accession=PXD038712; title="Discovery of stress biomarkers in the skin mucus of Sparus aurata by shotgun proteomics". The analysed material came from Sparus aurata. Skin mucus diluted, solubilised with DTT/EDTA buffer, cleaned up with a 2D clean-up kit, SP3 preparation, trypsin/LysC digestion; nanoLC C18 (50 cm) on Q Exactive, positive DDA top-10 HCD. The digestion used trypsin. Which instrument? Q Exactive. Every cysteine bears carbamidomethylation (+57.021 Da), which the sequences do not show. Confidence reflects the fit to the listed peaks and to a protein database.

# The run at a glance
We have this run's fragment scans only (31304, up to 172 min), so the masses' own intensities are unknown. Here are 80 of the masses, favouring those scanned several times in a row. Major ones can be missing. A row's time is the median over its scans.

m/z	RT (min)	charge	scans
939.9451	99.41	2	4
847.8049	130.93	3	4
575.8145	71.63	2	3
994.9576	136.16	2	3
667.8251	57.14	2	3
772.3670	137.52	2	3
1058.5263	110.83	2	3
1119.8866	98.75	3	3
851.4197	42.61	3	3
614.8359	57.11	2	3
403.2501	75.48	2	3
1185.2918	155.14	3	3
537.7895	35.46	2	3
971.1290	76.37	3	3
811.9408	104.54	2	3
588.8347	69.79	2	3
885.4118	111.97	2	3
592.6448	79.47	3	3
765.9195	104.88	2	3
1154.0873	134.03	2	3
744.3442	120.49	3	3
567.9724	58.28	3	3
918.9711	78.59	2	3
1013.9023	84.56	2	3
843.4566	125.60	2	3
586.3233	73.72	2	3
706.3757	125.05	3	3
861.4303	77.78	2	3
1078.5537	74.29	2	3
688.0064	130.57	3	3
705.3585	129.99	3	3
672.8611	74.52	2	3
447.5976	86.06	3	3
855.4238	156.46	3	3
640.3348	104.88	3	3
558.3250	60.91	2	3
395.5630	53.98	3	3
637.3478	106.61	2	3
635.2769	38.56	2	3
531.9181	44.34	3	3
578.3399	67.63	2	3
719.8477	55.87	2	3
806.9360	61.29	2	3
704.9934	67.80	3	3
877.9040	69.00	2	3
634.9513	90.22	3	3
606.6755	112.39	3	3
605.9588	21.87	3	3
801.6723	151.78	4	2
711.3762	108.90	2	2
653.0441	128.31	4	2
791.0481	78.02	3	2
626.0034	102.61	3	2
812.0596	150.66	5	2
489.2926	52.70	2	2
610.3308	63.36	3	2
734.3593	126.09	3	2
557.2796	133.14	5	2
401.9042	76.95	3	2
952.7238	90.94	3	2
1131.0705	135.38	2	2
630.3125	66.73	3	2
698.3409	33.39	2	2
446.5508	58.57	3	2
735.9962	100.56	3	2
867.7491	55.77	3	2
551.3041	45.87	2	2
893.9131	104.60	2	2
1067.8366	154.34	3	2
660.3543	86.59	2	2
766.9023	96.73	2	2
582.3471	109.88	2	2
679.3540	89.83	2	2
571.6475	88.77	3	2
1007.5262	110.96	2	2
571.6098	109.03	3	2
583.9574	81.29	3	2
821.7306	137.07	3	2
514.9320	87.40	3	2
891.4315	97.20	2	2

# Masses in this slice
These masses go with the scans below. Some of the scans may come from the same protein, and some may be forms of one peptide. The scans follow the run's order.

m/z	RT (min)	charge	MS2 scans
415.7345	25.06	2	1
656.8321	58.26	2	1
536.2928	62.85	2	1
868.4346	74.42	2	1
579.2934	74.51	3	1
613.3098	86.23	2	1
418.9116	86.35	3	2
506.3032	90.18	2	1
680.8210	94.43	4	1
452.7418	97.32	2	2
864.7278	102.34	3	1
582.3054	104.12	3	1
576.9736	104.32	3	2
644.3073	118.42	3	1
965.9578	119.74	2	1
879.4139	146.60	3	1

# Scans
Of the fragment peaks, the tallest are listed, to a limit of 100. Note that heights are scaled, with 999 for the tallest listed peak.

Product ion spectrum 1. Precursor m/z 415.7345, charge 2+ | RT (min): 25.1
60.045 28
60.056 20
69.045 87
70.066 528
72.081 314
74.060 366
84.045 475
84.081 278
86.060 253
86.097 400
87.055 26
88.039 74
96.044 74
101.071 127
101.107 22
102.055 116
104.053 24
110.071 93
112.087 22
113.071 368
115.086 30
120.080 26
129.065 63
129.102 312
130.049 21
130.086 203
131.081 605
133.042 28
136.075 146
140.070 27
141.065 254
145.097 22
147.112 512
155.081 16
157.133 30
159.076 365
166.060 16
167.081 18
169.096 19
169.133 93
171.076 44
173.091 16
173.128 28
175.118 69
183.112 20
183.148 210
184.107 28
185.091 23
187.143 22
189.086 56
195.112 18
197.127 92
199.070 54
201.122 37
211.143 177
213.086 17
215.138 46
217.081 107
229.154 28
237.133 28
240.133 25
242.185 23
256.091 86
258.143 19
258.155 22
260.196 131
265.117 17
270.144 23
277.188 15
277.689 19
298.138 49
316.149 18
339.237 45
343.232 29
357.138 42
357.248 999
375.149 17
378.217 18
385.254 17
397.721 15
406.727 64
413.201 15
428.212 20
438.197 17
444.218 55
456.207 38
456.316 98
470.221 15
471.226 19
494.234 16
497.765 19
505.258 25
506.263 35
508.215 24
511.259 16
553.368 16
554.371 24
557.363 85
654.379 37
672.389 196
Fragment ions:
y1	147.112
y2	260.196
y3	357.248
y4	456.316
y5	557.363
y6	672.389
b2	159.076
b4	375.149
y1-H2O	129.102
y1-NH3	130.086
y2-H2O	242.185
y3-H2O	339.237
y6-H2O	654.379
y7-H2O++	378.217
b2-H2O	141.065
b3-H2O	256.091
b4-H2O	357.138
b5-H2O	456.207
a2	131.081
prec-H2O++	406.727
int VP-CO	169.133
int TV-CO	173.128
int TV-H2O	183.112
int PL-CO	183.148
int TD-CO	189.086
int VP	197.127
int TD-H2O	199.070
int TV	201.122
int PL	211.143
int TD	217.081
int DTV-H2O	298.138
int DTV	316.149
int DTVP	413.201
imm(P)	70.066
imm(V)	72.081
imm(T)	74.060
imm(K-NH3)	84.081
imm(L/I)	86.097
imm(D)	88.039
imm(K)	101.107
Matches:
  GTDTVPLK (confidence 99%)
From: B30.2/SPRY domain-containing protein (LOC115570627, A0A671Y2X0)

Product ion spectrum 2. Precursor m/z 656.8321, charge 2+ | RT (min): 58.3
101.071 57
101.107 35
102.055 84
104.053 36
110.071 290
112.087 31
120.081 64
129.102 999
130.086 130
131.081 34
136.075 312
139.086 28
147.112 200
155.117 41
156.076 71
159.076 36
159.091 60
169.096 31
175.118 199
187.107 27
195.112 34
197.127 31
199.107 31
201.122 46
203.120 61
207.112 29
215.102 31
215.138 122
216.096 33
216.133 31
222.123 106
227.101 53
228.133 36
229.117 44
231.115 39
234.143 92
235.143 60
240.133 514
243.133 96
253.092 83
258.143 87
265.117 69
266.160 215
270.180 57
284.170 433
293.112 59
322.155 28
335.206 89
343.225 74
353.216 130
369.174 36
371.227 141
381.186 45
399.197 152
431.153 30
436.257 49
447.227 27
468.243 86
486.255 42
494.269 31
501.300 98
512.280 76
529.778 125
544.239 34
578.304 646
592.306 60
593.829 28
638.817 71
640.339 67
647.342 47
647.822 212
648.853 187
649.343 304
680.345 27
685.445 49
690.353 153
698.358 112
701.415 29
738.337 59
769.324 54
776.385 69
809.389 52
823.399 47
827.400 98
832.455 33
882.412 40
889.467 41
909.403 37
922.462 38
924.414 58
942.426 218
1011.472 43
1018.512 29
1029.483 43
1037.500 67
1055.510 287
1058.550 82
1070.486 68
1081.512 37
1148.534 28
Fragment ions:
y1	147.112
y2	284.170
y3	399.197
y4	512.280
y5	698.358
y6	827.400
y7	942.426
y8	1055.510
y9++	592.306
b2	258.143
b3	371.227
b4	486.255
b8	1029.483
y1-H2O	129.102
y1-NH3	130.086
y2-H2O	266.160
y3-H2O	381.186
y4-H2O	494.269
y5-H2O	680.345
y6-H2O	809.389
y7-H2O	924.414
y8-H2O	1037.500
b2-H2O	240.133
b3-H2O	353.216
b4-H2O	468.243
b8-H2O	1011.472
b9-H2O	1148.534
a1	102.055
prec-H2O++	647.822
int DEW	431.153
int LDEW	544.239
imm(K)	101.107
imm(H)	110.071
imm(W)	159.091
Matches:
  EKLDEWLDHK (confidence 99%)
From: B30.2/SPRY domain-containing protein (LOC115570627, A0A671Y2X0)

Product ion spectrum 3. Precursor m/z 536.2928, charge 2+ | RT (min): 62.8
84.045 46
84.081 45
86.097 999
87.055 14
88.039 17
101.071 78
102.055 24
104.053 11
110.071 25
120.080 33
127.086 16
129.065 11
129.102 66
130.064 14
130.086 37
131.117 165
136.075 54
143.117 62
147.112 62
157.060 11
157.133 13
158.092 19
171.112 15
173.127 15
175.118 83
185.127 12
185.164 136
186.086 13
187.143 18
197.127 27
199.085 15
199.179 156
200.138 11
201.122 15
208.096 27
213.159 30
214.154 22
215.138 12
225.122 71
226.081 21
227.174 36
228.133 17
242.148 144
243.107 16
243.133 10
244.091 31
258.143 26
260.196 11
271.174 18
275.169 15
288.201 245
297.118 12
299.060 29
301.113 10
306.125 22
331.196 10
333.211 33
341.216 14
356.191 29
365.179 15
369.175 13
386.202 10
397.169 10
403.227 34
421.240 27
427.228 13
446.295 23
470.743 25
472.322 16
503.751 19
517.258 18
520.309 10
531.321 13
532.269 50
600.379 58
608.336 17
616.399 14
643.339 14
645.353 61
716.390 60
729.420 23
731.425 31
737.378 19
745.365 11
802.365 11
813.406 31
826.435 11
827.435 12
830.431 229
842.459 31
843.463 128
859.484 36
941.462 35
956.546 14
Fragment ions:
y1	175.118
y2	288.201
y3	403.227
y4	532.269
y5	645.353
y6	716.390
y7	830.431
b2	242.148
b3	356.191
b4	427.228
y1-NH3	158.092
y2-NH3	271.174
y3-NH3	386.202
y7-NH3	813.406
y8-NH3	941.462
y8-H2O++	470.743
b2-NH3	225.122
a2	214.154
int AL-CO	157.133
int AL	185.127
int NA	186.086
int LE-CO	215.138
int QN	243.107
int LE	243.133
imm(E-H2O)	84.045
imm(L/I)	86.097
imm(N)	87.055
imm(D)	88.039
imm(Q)	101.071
imm(E)	102.055
Matches:
  LQNALEDLR (confidence 99%)
From: B30.2/SPRY domain-containing protein (LOC115570627, A0A671Y2X0)

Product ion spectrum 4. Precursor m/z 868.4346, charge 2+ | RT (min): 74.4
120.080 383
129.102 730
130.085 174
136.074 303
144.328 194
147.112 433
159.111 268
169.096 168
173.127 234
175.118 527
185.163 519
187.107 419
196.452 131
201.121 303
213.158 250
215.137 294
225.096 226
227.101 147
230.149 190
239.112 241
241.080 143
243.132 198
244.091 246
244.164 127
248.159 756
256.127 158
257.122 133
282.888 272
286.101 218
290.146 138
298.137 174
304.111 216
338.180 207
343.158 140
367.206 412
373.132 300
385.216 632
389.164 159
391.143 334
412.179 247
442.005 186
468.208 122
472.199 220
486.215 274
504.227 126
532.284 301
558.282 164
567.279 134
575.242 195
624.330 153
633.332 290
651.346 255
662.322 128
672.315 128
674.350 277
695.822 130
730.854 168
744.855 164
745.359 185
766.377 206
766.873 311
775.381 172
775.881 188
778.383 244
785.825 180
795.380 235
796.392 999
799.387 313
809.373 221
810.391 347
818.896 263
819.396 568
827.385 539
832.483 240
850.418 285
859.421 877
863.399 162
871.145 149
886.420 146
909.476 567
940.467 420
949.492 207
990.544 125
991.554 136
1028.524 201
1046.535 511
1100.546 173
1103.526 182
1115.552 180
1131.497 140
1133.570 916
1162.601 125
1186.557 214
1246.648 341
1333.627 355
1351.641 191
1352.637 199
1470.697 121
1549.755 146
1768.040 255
Fragment ions:
y1	147.112
y2	248.159
y3	385.216
y4	532.284
y5	633.332
y6	796.392
y7	909.476
y8	1046.535
y9	1133.570
y10	1246.648
y11++	674.350
y13	1549.755
y13++	775.381
y14++	818.896
b2	187.107
b4	389.164
b8	827.385
b9	940.467
b10	1103.526
b12	1351.641
b13++	744.855
b14++	795.380
y1-H2O	129.102
y1-NH3	130.085
y2-H2O	230.149
y3-H2O	367.206
y6-H2O	778.383
y8-H2O	1028.524
y9-H2O	1115.552
y9-H2O++	558.282
y13-H2O++	766.377
y13-NH3++	766.873
b2-H2O	169.096
b3-H2O	256.127
b5-H2O	472.199
b7-H2O	672.315
b8-H2O	809.373
b11-H2O	1186.557
b12-H2O	1333.627
b13-H2O	1470.697
a2	159.111
a8	799.387
prec-H2O++	859.421
int LS-CO	173.127
int LS	201.121
int TL	215.137
int SH	225.096
int HT	239.112
int SDT-H2O	286.101
int SDT	304.111
int LSH	338.180
int SSDT	391.143
imm(F)	120.080
imm(Y)	136.074
b13++ isotope	745.359
y13++ isotope	775.881
b12 isotope	1352.637
Matches:
  VSSDTLSHIYTFHTK (confidence 99%)
From: B30.2/SPRY domain-containing protein (LOC115570627, A0A671Y2X0)

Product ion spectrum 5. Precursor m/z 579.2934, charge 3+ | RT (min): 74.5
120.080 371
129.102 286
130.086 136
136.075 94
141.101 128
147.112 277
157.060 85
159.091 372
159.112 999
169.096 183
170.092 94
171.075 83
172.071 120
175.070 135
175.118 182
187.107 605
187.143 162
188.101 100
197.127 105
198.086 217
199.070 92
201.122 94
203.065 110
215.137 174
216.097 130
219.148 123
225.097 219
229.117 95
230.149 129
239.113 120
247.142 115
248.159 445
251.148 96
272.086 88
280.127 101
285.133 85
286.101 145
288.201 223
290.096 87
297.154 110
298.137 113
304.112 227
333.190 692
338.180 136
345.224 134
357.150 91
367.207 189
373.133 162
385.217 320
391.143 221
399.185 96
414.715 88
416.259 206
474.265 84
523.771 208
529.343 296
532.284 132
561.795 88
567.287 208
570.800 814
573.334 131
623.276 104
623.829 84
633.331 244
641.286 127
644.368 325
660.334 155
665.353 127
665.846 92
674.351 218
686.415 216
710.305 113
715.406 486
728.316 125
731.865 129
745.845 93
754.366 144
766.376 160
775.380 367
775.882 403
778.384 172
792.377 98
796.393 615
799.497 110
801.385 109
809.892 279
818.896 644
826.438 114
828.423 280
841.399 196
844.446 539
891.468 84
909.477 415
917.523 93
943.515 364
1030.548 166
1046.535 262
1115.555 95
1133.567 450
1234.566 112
The same neutral mass as scan 4, at another charge and at about the same time. Shared peaks include scan 4's y5, y6, y7, y8, y9, y11++, y13++ and y14++.
Fragment ions:
y1	147.112
y2	248.159
y3	385.217
y4	532.284
y5	633.331
y6	796.393
y7	909.477
y8	1046.535
y8++	523.771
y9	1133.567
y9++	567.287
y10++	623.829
y11++	674.351
y12++	731.865
y13++	775.380
y14++	818.896
b2	187.107
y1-H2O	129.102
y1-NH3	130.086
y2-H2O	230.149
y3-H2O	367.207
y6-H2O	778.384
y7-H2O	891.468
y9-H2O	1115.555
y11-H2O++	665.353
y13-H2O++	766.376
y14-H2O++	809.892
b2-H2O	169.096
a2	159.112
int SS-H2O	157.060
int SS	175.070
int TL-CO	187.143
int TL-H2O	197.127
int LS	201.122
int SD	203.065
int TL	215.137
int SH	225.097
int HT	239.113
int HI	251.148
int SSD-H2O	272.086
int FH	285.133
int SDT-H2O	286.101
int SSD	290.096
int SDT	304.112
int LSH	338.180
int SSDT	391.143
imm(F)	120.080
imm(Y)	136.075
y13++ isotope	775.882
Matches:
  VSSDTLSHIYTFHTK (confidence 99%)
From: B30.2/SPRY domain-containing protein (LOC115570627, A0A671Y2X0)
Likely also present: QSVEADIAGLR/2 at m/z 579.81, with y1 175.118, b2 216.097, y2 288.201, y3 345.224, y4 416.259, y5 529.343, y6 644.368, y7 715.406, y8 844.446, y9 943.515, y10 1030.548

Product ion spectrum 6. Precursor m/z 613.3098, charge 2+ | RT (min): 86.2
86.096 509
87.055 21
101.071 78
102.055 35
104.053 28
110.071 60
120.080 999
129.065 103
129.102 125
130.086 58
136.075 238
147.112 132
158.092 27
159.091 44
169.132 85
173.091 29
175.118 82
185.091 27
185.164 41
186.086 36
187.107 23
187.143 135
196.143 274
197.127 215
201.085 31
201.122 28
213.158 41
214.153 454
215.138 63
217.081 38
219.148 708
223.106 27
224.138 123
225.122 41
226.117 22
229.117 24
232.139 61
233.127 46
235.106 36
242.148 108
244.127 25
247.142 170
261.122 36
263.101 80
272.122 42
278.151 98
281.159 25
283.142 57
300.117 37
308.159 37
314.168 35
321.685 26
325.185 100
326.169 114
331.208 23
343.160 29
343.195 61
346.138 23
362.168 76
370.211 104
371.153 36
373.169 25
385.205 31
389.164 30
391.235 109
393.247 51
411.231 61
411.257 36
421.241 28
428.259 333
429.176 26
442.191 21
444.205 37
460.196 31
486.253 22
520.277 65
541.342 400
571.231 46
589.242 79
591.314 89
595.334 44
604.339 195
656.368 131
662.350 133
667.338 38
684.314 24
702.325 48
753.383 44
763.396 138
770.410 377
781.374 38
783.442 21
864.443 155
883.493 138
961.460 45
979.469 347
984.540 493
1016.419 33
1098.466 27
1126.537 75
Fragment ions:
y1	147.112
y2	278.151
y3	391.235
y4	520.277
y5	591.314
y6	662.350
y7	763.396
y8	864.443
y9	979.469
y10	1126.537
b2	247.142
b3	362.168
y1-H2O	129.102
y1-NH3	130.086
y2-NH3	261.122
y9-H2O	961.460
a2	219.148
int TAA-H2O	226.117
int TAA	244.127
int AAE	272.122
int AEL	314.168
int TAAE	373.169
int AAEL	385.205
int DTTA	389.164
imm(L/I)	86.096
imm(E)	102.055
imm(M)	104.053
imm(F)	120.080
Matches:
  VFDTTAAELMK (confidence 99%)
From: B30.2/SPRY domain-containing protein (LOC115570627, A0A671Y2X0)

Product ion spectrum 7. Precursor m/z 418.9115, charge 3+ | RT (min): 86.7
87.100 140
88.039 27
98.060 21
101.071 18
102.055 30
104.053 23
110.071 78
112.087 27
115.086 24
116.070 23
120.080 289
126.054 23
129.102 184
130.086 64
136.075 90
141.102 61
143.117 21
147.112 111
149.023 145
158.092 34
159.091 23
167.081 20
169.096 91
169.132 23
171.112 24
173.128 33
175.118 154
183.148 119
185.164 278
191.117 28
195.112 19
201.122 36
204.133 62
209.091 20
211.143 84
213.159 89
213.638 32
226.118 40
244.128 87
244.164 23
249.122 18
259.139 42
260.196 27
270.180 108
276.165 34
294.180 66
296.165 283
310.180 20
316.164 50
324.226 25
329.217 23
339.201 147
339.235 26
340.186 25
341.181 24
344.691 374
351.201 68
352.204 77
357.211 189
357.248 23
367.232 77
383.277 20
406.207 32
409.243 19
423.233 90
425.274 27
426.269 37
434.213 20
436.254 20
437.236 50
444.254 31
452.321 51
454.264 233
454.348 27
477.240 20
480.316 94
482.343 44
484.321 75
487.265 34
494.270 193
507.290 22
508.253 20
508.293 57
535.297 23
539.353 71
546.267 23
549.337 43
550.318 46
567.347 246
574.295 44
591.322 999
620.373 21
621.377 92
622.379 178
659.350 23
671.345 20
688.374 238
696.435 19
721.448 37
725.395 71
Fragment ions:
y1	175.118
y2	276.165
y3	423.233
y4	494.270
y5	591.322
y5++	296.165
y6	688.374
y6++	344.691
b2	244.128
b3	357.211
b4	454.264
b5	567.347
y1-NH3	158.092
y2-NH3	259.139
y3-NH3	406.207
y4-NH3	477.240
y5-NH3	574.295
y6-NH3	671.345
b2-H2O	226.118
b3-H2O	339.201
b3-NH3	340.186
b4-H2O	436.254
b4-NH3	437.236
b5-H2O	549.337
b5-NH3	550.318
a1	88.039
a3	329.217
a4	426.269
a5	539.353
int PA-CO	141.102
int PA	169.096
int LP-CO	183.148
int PP	195.112
int LP	211.143
int FT	249.122
int PAF	316.164
int LPI	324.226
int KLP	339.235
int KLPI	452.321
imm(R-NH3)	112.087
imm(F)	120.080
Matches:
  DKLPIPPAFTR (confidence 99%)
From: B30.2/SPRY domain-containing protein (LOC115570627, A0A671Y2X0)

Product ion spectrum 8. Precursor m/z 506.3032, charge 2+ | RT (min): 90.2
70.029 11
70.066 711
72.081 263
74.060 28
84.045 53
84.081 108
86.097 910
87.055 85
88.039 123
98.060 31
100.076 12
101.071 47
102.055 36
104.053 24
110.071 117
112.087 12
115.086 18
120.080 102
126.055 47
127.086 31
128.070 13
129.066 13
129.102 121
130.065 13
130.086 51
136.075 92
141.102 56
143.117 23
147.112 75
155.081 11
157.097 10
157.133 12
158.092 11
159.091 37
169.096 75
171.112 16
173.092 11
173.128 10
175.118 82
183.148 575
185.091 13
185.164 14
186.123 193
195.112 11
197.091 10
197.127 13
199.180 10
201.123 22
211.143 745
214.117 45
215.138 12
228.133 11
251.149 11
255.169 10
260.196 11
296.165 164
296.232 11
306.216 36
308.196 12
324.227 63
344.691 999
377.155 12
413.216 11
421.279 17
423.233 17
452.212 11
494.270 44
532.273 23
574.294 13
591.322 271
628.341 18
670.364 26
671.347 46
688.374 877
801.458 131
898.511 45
Against scan 7, this peptide measures about 243.12 Da lighter. Shared peaks include that scan's y1, y3, y4, y5, y5++, y6 and y6++. Shifted by that mass: scan 7's b4 to 211.143 (b2 here), b5 to 324.227 (b3 here).
Fragment ions:
y1	175.118
y3	423.233
y4	494.270
y5	591.322
y5++	296.165
y6	688.374
y6++	344.691
y7	801.458
y8	898.511
b2	211.143
b3	324.227
b4	421.279
y1-NH3	158.092
y5-NH3	574.294
y6-H2O	670.364
y6-NH3	671.347
b3-H2O	306.216
a2	183.148
a3	296.232
int PA-CO	141.102
int PA	169.096
int PP	195.112
int PIP	308.196
int PPAF	413.216
imm(P)	70.066
imm(T)	74.060
imm(L/I)	86.097
imm(R-NH3)	112.087
imm(F)	120.080
Matches:
  LPIPPAFTR (confidence 99%)
From: B30.2/SPRY domain-containing protein (LOC115570627, A0A671Y2X0)

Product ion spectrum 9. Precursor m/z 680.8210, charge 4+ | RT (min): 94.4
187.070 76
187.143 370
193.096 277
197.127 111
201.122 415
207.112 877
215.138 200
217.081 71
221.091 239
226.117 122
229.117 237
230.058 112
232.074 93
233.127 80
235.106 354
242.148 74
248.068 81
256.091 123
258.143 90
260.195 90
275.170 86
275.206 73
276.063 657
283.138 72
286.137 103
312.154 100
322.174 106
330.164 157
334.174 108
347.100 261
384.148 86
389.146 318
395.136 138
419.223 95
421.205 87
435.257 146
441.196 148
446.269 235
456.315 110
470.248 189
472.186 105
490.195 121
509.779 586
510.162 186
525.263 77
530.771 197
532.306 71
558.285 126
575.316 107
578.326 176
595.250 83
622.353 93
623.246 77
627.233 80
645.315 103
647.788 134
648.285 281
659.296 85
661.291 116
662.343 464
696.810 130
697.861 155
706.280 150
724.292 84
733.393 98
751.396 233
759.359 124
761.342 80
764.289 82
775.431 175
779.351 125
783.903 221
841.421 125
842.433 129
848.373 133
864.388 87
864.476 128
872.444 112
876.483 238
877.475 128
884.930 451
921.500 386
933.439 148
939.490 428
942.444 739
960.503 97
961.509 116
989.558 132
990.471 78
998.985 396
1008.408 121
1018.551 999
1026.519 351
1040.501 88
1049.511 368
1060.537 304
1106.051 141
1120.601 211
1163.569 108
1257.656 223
Fragment ions:
y2	275.206
y4	446.269
y5	575.316
y6	662.343
y7	775.431
y9	989.558
y10	1120.601
y11	1257.656
y12++	697.861
y14++	783.903
y15++	841.421
y16++	884.930
y17++	942.444
y18++	998.985
y19++	1049.511
y20++	1106.051
y21++	1163.569
b2	235.106
b3	395.136
b4	510.162
b5	623.246
b6	724.292
y5-NH3	558.285
y6-NH3	645.315
y17-H2O++	933.439
y18-NH3++	990.471
y19-H2O++	1040.501
b6-H2O	706.280
a2	207.112
a5	595.250
int DLT-H2O	312.154
int DLT	330.164
int ACD	347.100
int CDL	389.146
int CDLT	490.195
Matches:
  YACDLTLDSDTAHHMLTLSEGNKK (confidence 99%)
From: B30.2/SPRY domain-containing protein (LOC115570627, A0A671Y2X0)

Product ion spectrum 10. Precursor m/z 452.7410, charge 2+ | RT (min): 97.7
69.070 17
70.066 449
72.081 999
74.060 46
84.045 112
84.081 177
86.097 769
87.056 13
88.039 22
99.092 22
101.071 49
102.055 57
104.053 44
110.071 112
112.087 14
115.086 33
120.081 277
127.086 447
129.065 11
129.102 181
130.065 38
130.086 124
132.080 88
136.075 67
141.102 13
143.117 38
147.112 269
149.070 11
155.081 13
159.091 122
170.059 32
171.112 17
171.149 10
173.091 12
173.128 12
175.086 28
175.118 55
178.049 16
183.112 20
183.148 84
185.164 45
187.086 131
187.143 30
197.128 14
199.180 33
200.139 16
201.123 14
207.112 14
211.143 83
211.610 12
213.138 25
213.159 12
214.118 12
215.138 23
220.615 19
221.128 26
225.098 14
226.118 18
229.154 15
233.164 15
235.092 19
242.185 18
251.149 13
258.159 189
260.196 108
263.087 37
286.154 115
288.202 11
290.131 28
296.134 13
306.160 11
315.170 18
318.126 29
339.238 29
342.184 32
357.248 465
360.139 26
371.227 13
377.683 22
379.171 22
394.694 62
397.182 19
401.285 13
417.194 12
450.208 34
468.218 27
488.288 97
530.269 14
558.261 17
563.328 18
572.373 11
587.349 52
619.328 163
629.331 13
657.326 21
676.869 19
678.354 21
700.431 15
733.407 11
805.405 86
Fragment ions:
y1	147.112
y2	260.196
y3	357.248
y4	488.288
y5	619.328
y6	805.405
b2	286.154
b3	417.194
y1-H2O	129.102
y1-NH3	130.086
y2-H2O	242.185
y3-H2O	339.238
y6-NH3++	394.694
a2	258.159
int PL-CO	183.148
int PL	211.143
int MM-CO	235.092
int MM	263.087
int WM-CO	290.131
int WM	318.126
int MPL	342.184
int MMP	360.139
imm(P)	70.066
imm(V)	72.081
imm(K-NH3)	84.081
imm(L/I)	86.097
imm(M)	104.053
imm(W)	159.091
Matches:
  VWMMPLK (confidence 99%)
From: B30.2/SPRY domain-containing protein (LOC115570627, A0A671Y2X0)

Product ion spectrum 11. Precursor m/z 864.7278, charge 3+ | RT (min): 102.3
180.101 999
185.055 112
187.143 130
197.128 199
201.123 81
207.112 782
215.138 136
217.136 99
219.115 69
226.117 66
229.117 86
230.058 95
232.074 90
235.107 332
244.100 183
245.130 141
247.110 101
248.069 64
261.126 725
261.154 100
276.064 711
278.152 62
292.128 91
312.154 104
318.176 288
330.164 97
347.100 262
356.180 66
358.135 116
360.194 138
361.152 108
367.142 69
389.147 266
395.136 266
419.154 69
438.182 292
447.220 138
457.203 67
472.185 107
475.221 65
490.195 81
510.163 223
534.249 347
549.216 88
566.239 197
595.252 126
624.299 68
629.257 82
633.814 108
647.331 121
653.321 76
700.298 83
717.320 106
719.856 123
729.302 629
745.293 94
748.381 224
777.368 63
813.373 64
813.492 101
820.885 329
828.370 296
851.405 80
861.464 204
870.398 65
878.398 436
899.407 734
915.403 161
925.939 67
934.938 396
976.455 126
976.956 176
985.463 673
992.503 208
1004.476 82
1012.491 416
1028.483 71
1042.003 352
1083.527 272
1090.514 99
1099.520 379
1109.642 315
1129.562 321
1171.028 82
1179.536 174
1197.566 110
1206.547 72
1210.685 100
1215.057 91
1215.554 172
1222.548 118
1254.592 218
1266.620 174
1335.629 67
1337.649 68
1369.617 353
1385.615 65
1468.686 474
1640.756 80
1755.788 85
Against scan 9, the neutral mass is about 128.09 Da lighter. The peaks in common include scan 9's b2, b3 and b4. Moved by the same mass: scan 9's y4 to 318.176 (y3 here), y5 to 447.220 (y4 here), y6 to 534.249 (y5 here), y7 to 647.331 (y6 here), y9 to 861.464 (y8 here).
Fragment ions:
y2	261.154
y3	318.176
y4	447.220
y5	534.249
y6	647.331
y7	748.381
y8	861.464
y9	992.503
y10	1129.562
y11	1266.620
y11++	633.814
y12	1337.649
y13++	719.856
y14++	777.368
y15	1640.756
y15++	820.885
y16	1755.788
y16++	878.398
y17++	934.938
y18++	985.463
y19++	1042.003
y20++	1099.520
y21++	1179.536
y22++	1215.057
b2	235.107
b3	395.136
b4	510.163
y17-H2O++	925.939
y18-H2O++	976.455
y18-NH3++	976.956
y20-H2O++	1090.514
y21-NH3++	1171.028
y22-NH3++	1206.547
a2	207.112
a3	367.142
int DLT-H2O	312.154
int DLT	330.164
int ACD	347.100
int CDL	389.147
int CDLT	490.195
y22++ isotope	1215.554
Matches:
  YACDLTLDSDTAHHMLTLSEGNK (confidence 99%)
From: B30.2/SPRY domain-containing protein (LOC115570627, A0A671Y2X0)

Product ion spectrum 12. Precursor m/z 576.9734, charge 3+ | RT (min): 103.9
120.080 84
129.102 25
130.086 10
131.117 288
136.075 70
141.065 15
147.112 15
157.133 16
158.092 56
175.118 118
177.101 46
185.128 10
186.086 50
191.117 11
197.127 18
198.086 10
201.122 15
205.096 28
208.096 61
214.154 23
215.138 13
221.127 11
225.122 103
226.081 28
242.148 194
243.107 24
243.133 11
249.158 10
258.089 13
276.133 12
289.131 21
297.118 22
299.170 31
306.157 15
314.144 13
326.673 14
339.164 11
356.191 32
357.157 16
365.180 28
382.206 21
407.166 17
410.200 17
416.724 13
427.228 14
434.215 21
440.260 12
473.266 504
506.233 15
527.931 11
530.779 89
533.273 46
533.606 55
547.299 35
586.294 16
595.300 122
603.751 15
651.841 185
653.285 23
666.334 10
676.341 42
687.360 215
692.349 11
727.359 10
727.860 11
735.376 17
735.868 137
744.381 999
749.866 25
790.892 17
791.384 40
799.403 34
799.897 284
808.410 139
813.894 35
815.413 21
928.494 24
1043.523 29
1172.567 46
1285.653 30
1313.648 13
Against scan 3, this peptide measures about 657.33 Da heavier. Recurring here: scan 3's b2, b3, b4 and y1.
Fragment ions:
y1	175.118
y2	306.157
y3	434.215
y4	547.299
y5	676.341
y6++	416.724
y7++	473.266
y8++	530.779
y9++	595.300
y10++	651.841
y11++	687.360
y12++	744.381
y13++	808.410
b2	242.148
b3	356.191
b4	427.228
y1-NH3	158.092
y2-NH3	289.131
y6-NH3	815.413
y7-NH3	928.494
y8-NH3	1043.523
y9-NH3	1172.567
y9-H2O++	586.294
y10-NH3	1285.653
y12-H2O++	735.376
y12-NH3++	735.868
y13-H2O++	799.403
y13-NH3++	799.897
b2-NH3	225.122
b3-NH3	339.164
b4-NH3	410.200
a2	214.154
int AL-CO	157.133
int AL	185.128
int NA	186.086
int LE-CO	215.138
int QN	243.107
int LE	243.133
int NAL	299.170
int QNA	314.144
Matches:
  LQNALEDLREIQMR (confidence 99%)
From: B30.2/SPRY domain-containing protein (LOC115570627, A0A671Y2X0)

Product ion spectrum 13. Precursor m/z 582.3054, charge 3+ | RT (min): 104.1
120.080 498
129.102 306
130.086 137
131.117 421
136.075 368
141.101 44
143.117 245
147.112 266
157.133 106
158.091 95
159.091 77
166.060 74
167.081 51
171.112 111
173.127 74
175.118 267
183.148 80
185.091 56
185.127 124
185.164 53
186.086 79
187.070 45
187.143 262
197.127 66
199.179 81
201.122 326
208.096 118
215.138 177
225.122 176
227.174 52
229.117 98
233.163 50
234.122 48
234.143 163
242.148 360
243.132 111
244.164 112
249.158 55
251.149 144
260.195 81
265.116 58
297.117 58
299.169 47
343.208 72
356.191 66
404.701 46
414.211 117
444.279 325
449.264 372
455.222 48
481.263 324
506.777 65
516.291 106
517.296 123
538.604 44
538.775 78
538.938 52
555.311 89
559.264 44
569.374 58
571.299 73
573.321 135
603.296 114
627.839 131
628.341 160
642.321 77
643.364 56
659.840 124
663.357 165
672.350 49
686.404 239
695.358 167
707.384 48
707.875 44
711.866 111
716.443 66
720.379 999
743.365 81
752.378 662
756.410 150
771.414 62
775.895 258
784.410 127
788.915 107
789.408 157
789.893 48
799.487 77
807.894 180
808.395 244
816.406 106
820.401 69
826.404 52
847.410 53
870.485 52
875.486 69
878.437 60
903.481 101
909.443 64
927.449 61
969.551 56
Relative to scan 12, this peptide measures about 16.00 Da heavier. Shared peaks include scan 12's b2, b3 and y1. Shifted by that mass, divided by the ion's charge: that scan's y7++ to 481.263, y8++ to 538.775, y9++ to 603.296, y10++ to 659.840, y11++ to 695.358.
Fragment ions:
y1	175.118
y7++	481.263
y8++	538.775
y9++	603.296
y10++	659.840
y11++	695.358
y12++	752.378
y13++	816.406
b2	242.148
b3	356.191
y1-NH3	158.091
y5-CH4SO	628.341
y7-CH4SO++	449.264
y8-CH4SO++	506.777
y9-CH4SO++	571.299
y10-CH4SO++	627.839
y11-CH4SO++	663.357
y12-CH4SO++	720.379
y12-H2O++	743.365
y13-CH4SO++	784.410
y13-NH3++	807.894
b2-NH3	225.122
int NAL	299.169
y13-NH3++ isotope	808.395
Matches:
  LQNALEDLREIQM(ox)R (confidence 99%)
From: B30.2/SPRY domain-containing protein (LOC115570627, A0A671Y2X0)

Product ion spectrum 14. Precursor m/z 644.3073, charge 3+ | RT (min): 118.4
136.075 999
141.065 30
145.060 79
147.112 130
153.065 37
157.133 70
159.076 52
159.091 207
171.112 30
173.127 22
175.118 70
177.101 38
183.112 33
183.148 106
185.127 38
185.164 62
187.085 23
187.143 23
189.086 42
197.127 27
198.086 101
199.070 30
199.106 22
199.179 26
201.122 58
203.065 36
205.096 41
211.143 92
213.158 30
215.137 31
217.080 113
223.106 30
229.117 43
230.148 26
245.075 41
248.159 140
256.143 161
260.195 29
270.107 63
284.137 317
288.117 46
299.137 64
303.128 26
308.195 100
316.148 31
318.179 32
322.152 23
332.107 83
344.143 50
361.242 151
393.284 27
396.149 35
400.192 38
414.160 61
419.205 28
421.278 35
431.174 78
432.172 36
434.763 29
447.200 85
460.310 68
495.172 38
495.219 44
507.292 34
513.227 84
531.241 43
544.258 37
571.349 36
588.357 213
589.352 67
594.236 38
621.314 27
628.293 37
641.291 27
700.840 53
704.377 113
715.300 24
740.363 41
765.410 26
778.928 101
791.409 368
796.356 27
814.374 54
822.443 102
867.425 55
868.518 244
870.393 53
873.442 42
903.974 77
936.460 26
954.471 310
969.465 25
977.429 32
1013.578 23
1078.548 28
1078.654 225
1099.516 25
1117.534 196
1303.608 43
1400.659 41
Fragment ions:
y1	147.112
y2	248.159
y3	361.242
y4	460.310
y5	589.352
y6	704.377
y7	791.409
y8	954.471
y9	1117.534
y10	1303.608
y11	1400.659
y11++	700.840
b2	145.060
b4	303.128
b5	432.172
b6	531.241
b7	628.293
b8	814.374
b9	977.429
y2-H2O	230.148
y8-H2O	936.460
y9-H2O	1099.516
b3-H2O	198.086
b5-H2O	414.160
b6-H2O	513.227
b8-H2O	796.356
int SA-H2O	141.065
int SA	159.076
int VL-CO	185.164
int LT-CO	187.143
int SE-CO	189.086
int VP	197.127
int SE-H2O	199.070
int EV-CO	201.122
int SD	203.065
int VL	213.158
int LT	215.137
int SE	217.080
int EV	229.117
int DE	245.075
int PW-CO	256.143
int ASE-H2O	270.107
int PW	284.137
int ASE	288.117
int SEV	316.148
int SDE	332.107
int DEV	344.143
int SDEV	431.174
int PWY	447.200
int YSDE	495.172
imm(Y)	136.075
imm(W)	159.091
Matches:
  GSASEVPWYYSDEVLTK (confidence 99%)
From: B30.2/SPRY domain-containing protein (LOC115570627, A0A671Y2X0)

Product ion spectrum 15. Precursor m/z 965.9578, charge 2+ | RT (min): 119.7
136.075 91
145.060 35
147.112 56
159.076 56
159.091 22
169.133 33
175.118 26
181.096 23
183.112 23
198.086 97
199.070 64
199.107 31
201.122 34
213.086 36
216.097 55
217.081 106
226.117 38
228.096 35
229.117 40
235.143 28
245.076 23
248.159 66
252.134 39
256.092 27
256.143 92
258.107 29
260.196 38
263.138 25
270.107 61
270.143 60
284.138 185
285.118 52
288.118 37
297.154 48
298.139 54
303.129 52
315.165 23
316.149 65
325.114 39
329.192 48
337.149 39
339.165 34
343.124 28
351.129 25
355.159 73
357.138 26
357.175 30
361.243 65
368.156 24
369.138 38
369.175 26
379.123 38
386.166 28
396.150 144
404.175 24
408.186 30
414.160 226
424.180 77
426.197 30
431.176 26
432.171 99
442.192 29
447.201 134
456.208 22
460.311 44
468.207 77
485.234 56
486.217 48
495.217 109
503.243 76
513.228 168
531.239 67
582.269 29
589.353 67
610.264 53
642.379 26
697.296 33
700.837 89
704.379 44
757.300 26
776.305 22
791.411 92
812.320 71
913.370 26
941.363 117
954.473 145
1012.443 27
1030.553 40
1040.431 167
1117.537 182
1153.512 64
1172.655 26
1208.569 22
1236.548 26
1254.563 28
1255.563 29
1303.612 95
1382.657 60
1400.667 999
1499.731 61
Same neutral mass as scan 14, in a different charge state. Shared peaks include that scan's y5, y6, y7, y8, y9, y10, y11 and y11++.
Fragment ions:
y1	147.112
y2	248.159
y3	361.243
y4	460.311
y5	589.353
y6	704.379
y7	791.411
y8	954.473
y9	1117.537
y10	1303.612
y11	1400.667
y11++	700.837
y12	1499.731
b2	145.060
b3	216.097
b4	303.129
b5	432.171
b6	531.239
y11-H2O	1382.657
b3-H2O	198.086
b4-H2O	285.118
b5-H2O	414.160
b6-H2O	513.228
a5	404.175
a6	503.243
int SA	159.076
int SE-H2O	199.070
int EV-CO	201.122
int SE	217.081
int EV	229.117
int DE	245.076
int PW-CO	256.143
int ASE-H2O	270.107
int PW	284.138
int ASE	288.118
int SEV-H2O	298.139
int SEV	316.149
int SDEV	431.176
int PWY	447.201
int PWYY	610.264
int PWYYS	697.296
int PWYYSD	812.320
imm(Y)	136.075
imm(W)	159.091
Matches:
  GSASEVPWYYSDEVLTK (confidence 99%)
From: B30.2/SPRY domain-containing protein (LOC115570627, A0A671Y2X0)

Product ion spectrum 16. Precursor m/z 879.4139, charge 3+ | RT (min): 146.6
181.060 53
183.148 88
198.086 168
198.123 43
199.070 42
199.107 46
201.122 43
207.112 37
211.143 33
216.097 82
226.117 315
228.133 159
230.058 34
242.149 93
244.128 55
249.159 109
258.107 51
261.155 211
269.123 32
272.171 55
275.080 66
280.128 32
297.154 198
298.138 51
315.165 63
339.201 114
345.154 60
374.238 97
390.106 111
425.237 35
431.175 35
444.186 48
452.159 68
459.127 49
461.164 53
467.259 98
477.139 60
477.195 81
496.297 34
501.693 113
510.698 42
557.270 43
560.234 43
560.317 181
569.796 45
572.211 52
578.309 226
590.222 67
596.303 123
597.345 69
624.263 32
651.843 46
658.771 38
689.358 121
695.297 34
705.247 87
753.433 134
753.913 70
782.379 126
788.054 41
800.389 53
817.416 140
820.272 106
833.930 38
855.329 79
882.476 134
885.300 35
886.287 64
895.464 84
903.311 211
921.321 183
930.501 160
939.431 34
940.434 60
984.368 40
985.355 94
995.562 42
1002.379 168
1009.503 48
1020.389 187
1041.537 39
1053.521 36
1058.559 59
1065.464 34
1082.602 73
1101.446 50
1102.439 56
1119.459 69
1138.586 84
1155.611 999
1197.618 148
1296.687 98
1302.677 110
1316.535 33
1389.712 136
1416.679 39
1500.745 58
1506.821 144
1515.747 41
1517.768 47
Fragment ions:
y2	261.155
y3	374.238
y4	560.317
y5	689.358
y6	817.416
y7	930.501
y8	1058.559
y9	1155.611
y9++	578.309
y10	1302.677
y10++	651.843
y11	1389.712
y12	1517.768
y20+++	788.054
b2	275.080
b3	390.106
b4	477.139
b5	590.222
b6	705.247
b7	820.272
b8	921.321
b9	1020.389
b10	1119.459
y2-NH3	244.128
y6-NH3	800.389
y8-NH3	1041.537
y9-NH3	1138.586
y9-NH3++	569.796
y12-NH3	1500.745
b4-H2O	459.127
b5-H2O	572.211
b8-H2O	903.311
b9-H2O	1002.379
b10-H2O	1101.446
b10-NH3	1102.439
b12-H2O	1316.535
int QS-H2O	198.086
int PQ-CO	198.123
int SL	201.122
int QS	216.097
int PQ	226.117
int VQ	228.133
int QI	242.149
int QE	258.107
int VQS-H2O	297.154
int VQS	315.165
int PQI	339.201
int DSLD	431.175
int QEW	444.186
int PQIQ	467.259
int IQEW	557.270
int PQIQE	596.303
int PQIQEW	782.379
Matches:
  CNDSLDDTVVQSFPQIQEWLNK (confidence 99%)
From: B30.2/SPRY domain-containing protein (LOC115570627, A0A671Y2X0)

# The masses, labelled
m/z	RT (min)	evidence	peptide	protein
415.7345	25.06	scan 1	GTDTVPLK	B30.2/SPRY domain-containing protein (A0A671Y2X0)
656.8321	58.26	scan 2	EKLDEWLDHK	B30.2/SPRY domain-containing protein (A0A671Y2X0)
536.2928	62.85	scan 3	LQNALEDLR	B30.2/SPRY domain-containing protein (A0A671Y2X0)
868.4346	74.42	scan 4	VSSDTLSHIYTFHTK	B30.2/SPRY domain-containing protein (A0A671Y2X0)
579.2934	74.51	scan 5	VSSDTLSHIYTFHTK	B30.2/SPRY domain-containing protein (A0A671Y2X0)
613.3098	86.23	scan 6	VFDTTAAELMK	B30.2/SPRY domain-containing protein (A0A671Y2X0)
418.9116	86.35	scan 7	DKLPIPPAFTR	B30.2/SPRY domain-containing protein (A0A671Y2X0)
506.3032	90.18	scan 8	LPIPPAFTR	B30.2/SPRY domain-containing protein (A0A671Y2X0)
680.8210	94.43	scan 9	YACDLTLDSDTAHHMLTLSEGNKK	B30.2/SPRY domain-containing protein (A0A671Y2X0)
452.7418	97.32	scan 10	VWMMPLK	B30.2/SPRY domain-containing protein (A0A671Y2X0)
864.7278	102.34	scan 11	YACDLTLDSDTAHHMLTLSEGNK	B30.2/SPRY domain-containing protein (A0A671Y2X0)
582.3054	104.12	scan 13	LQNALEDLREIQM(ox)R	B30.2/SPRY domain-containing protein (A0A671Y2X0)
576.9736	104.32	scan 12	LQNALEDLREIQMR	B30.2/SPRY domain-containing protein (A0A671Y2X0)
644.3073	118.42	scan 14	GSASEVPWYYSDEVLTK	B30.2/SPRY domain-containing protein (A0A671Y2X0)
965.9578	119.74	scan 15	GSASEVPWYYSDEVLTK	B30.2/SPRY domain-containing protein (A0A671Y2X0)
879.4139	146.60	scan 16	CNDSLDDTVVQSFPQIQEWLNK	B30.2/SPRY domain-containing protein (A0A671Y2X0)

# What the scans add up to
- Scans 1, 2, 3, 4, 5, 6, 7, 8, 9, 10, 11, 12, 13, 14, 15 and 16: 13 peptides of B30.2/SPRY domain-containing protein (LOC115570627, A0A671Y2X0). These scans cover residues 239-264, 274-309, 357-366, 431-447, 515-538, 631-641 and 658-672 of its 702 residues.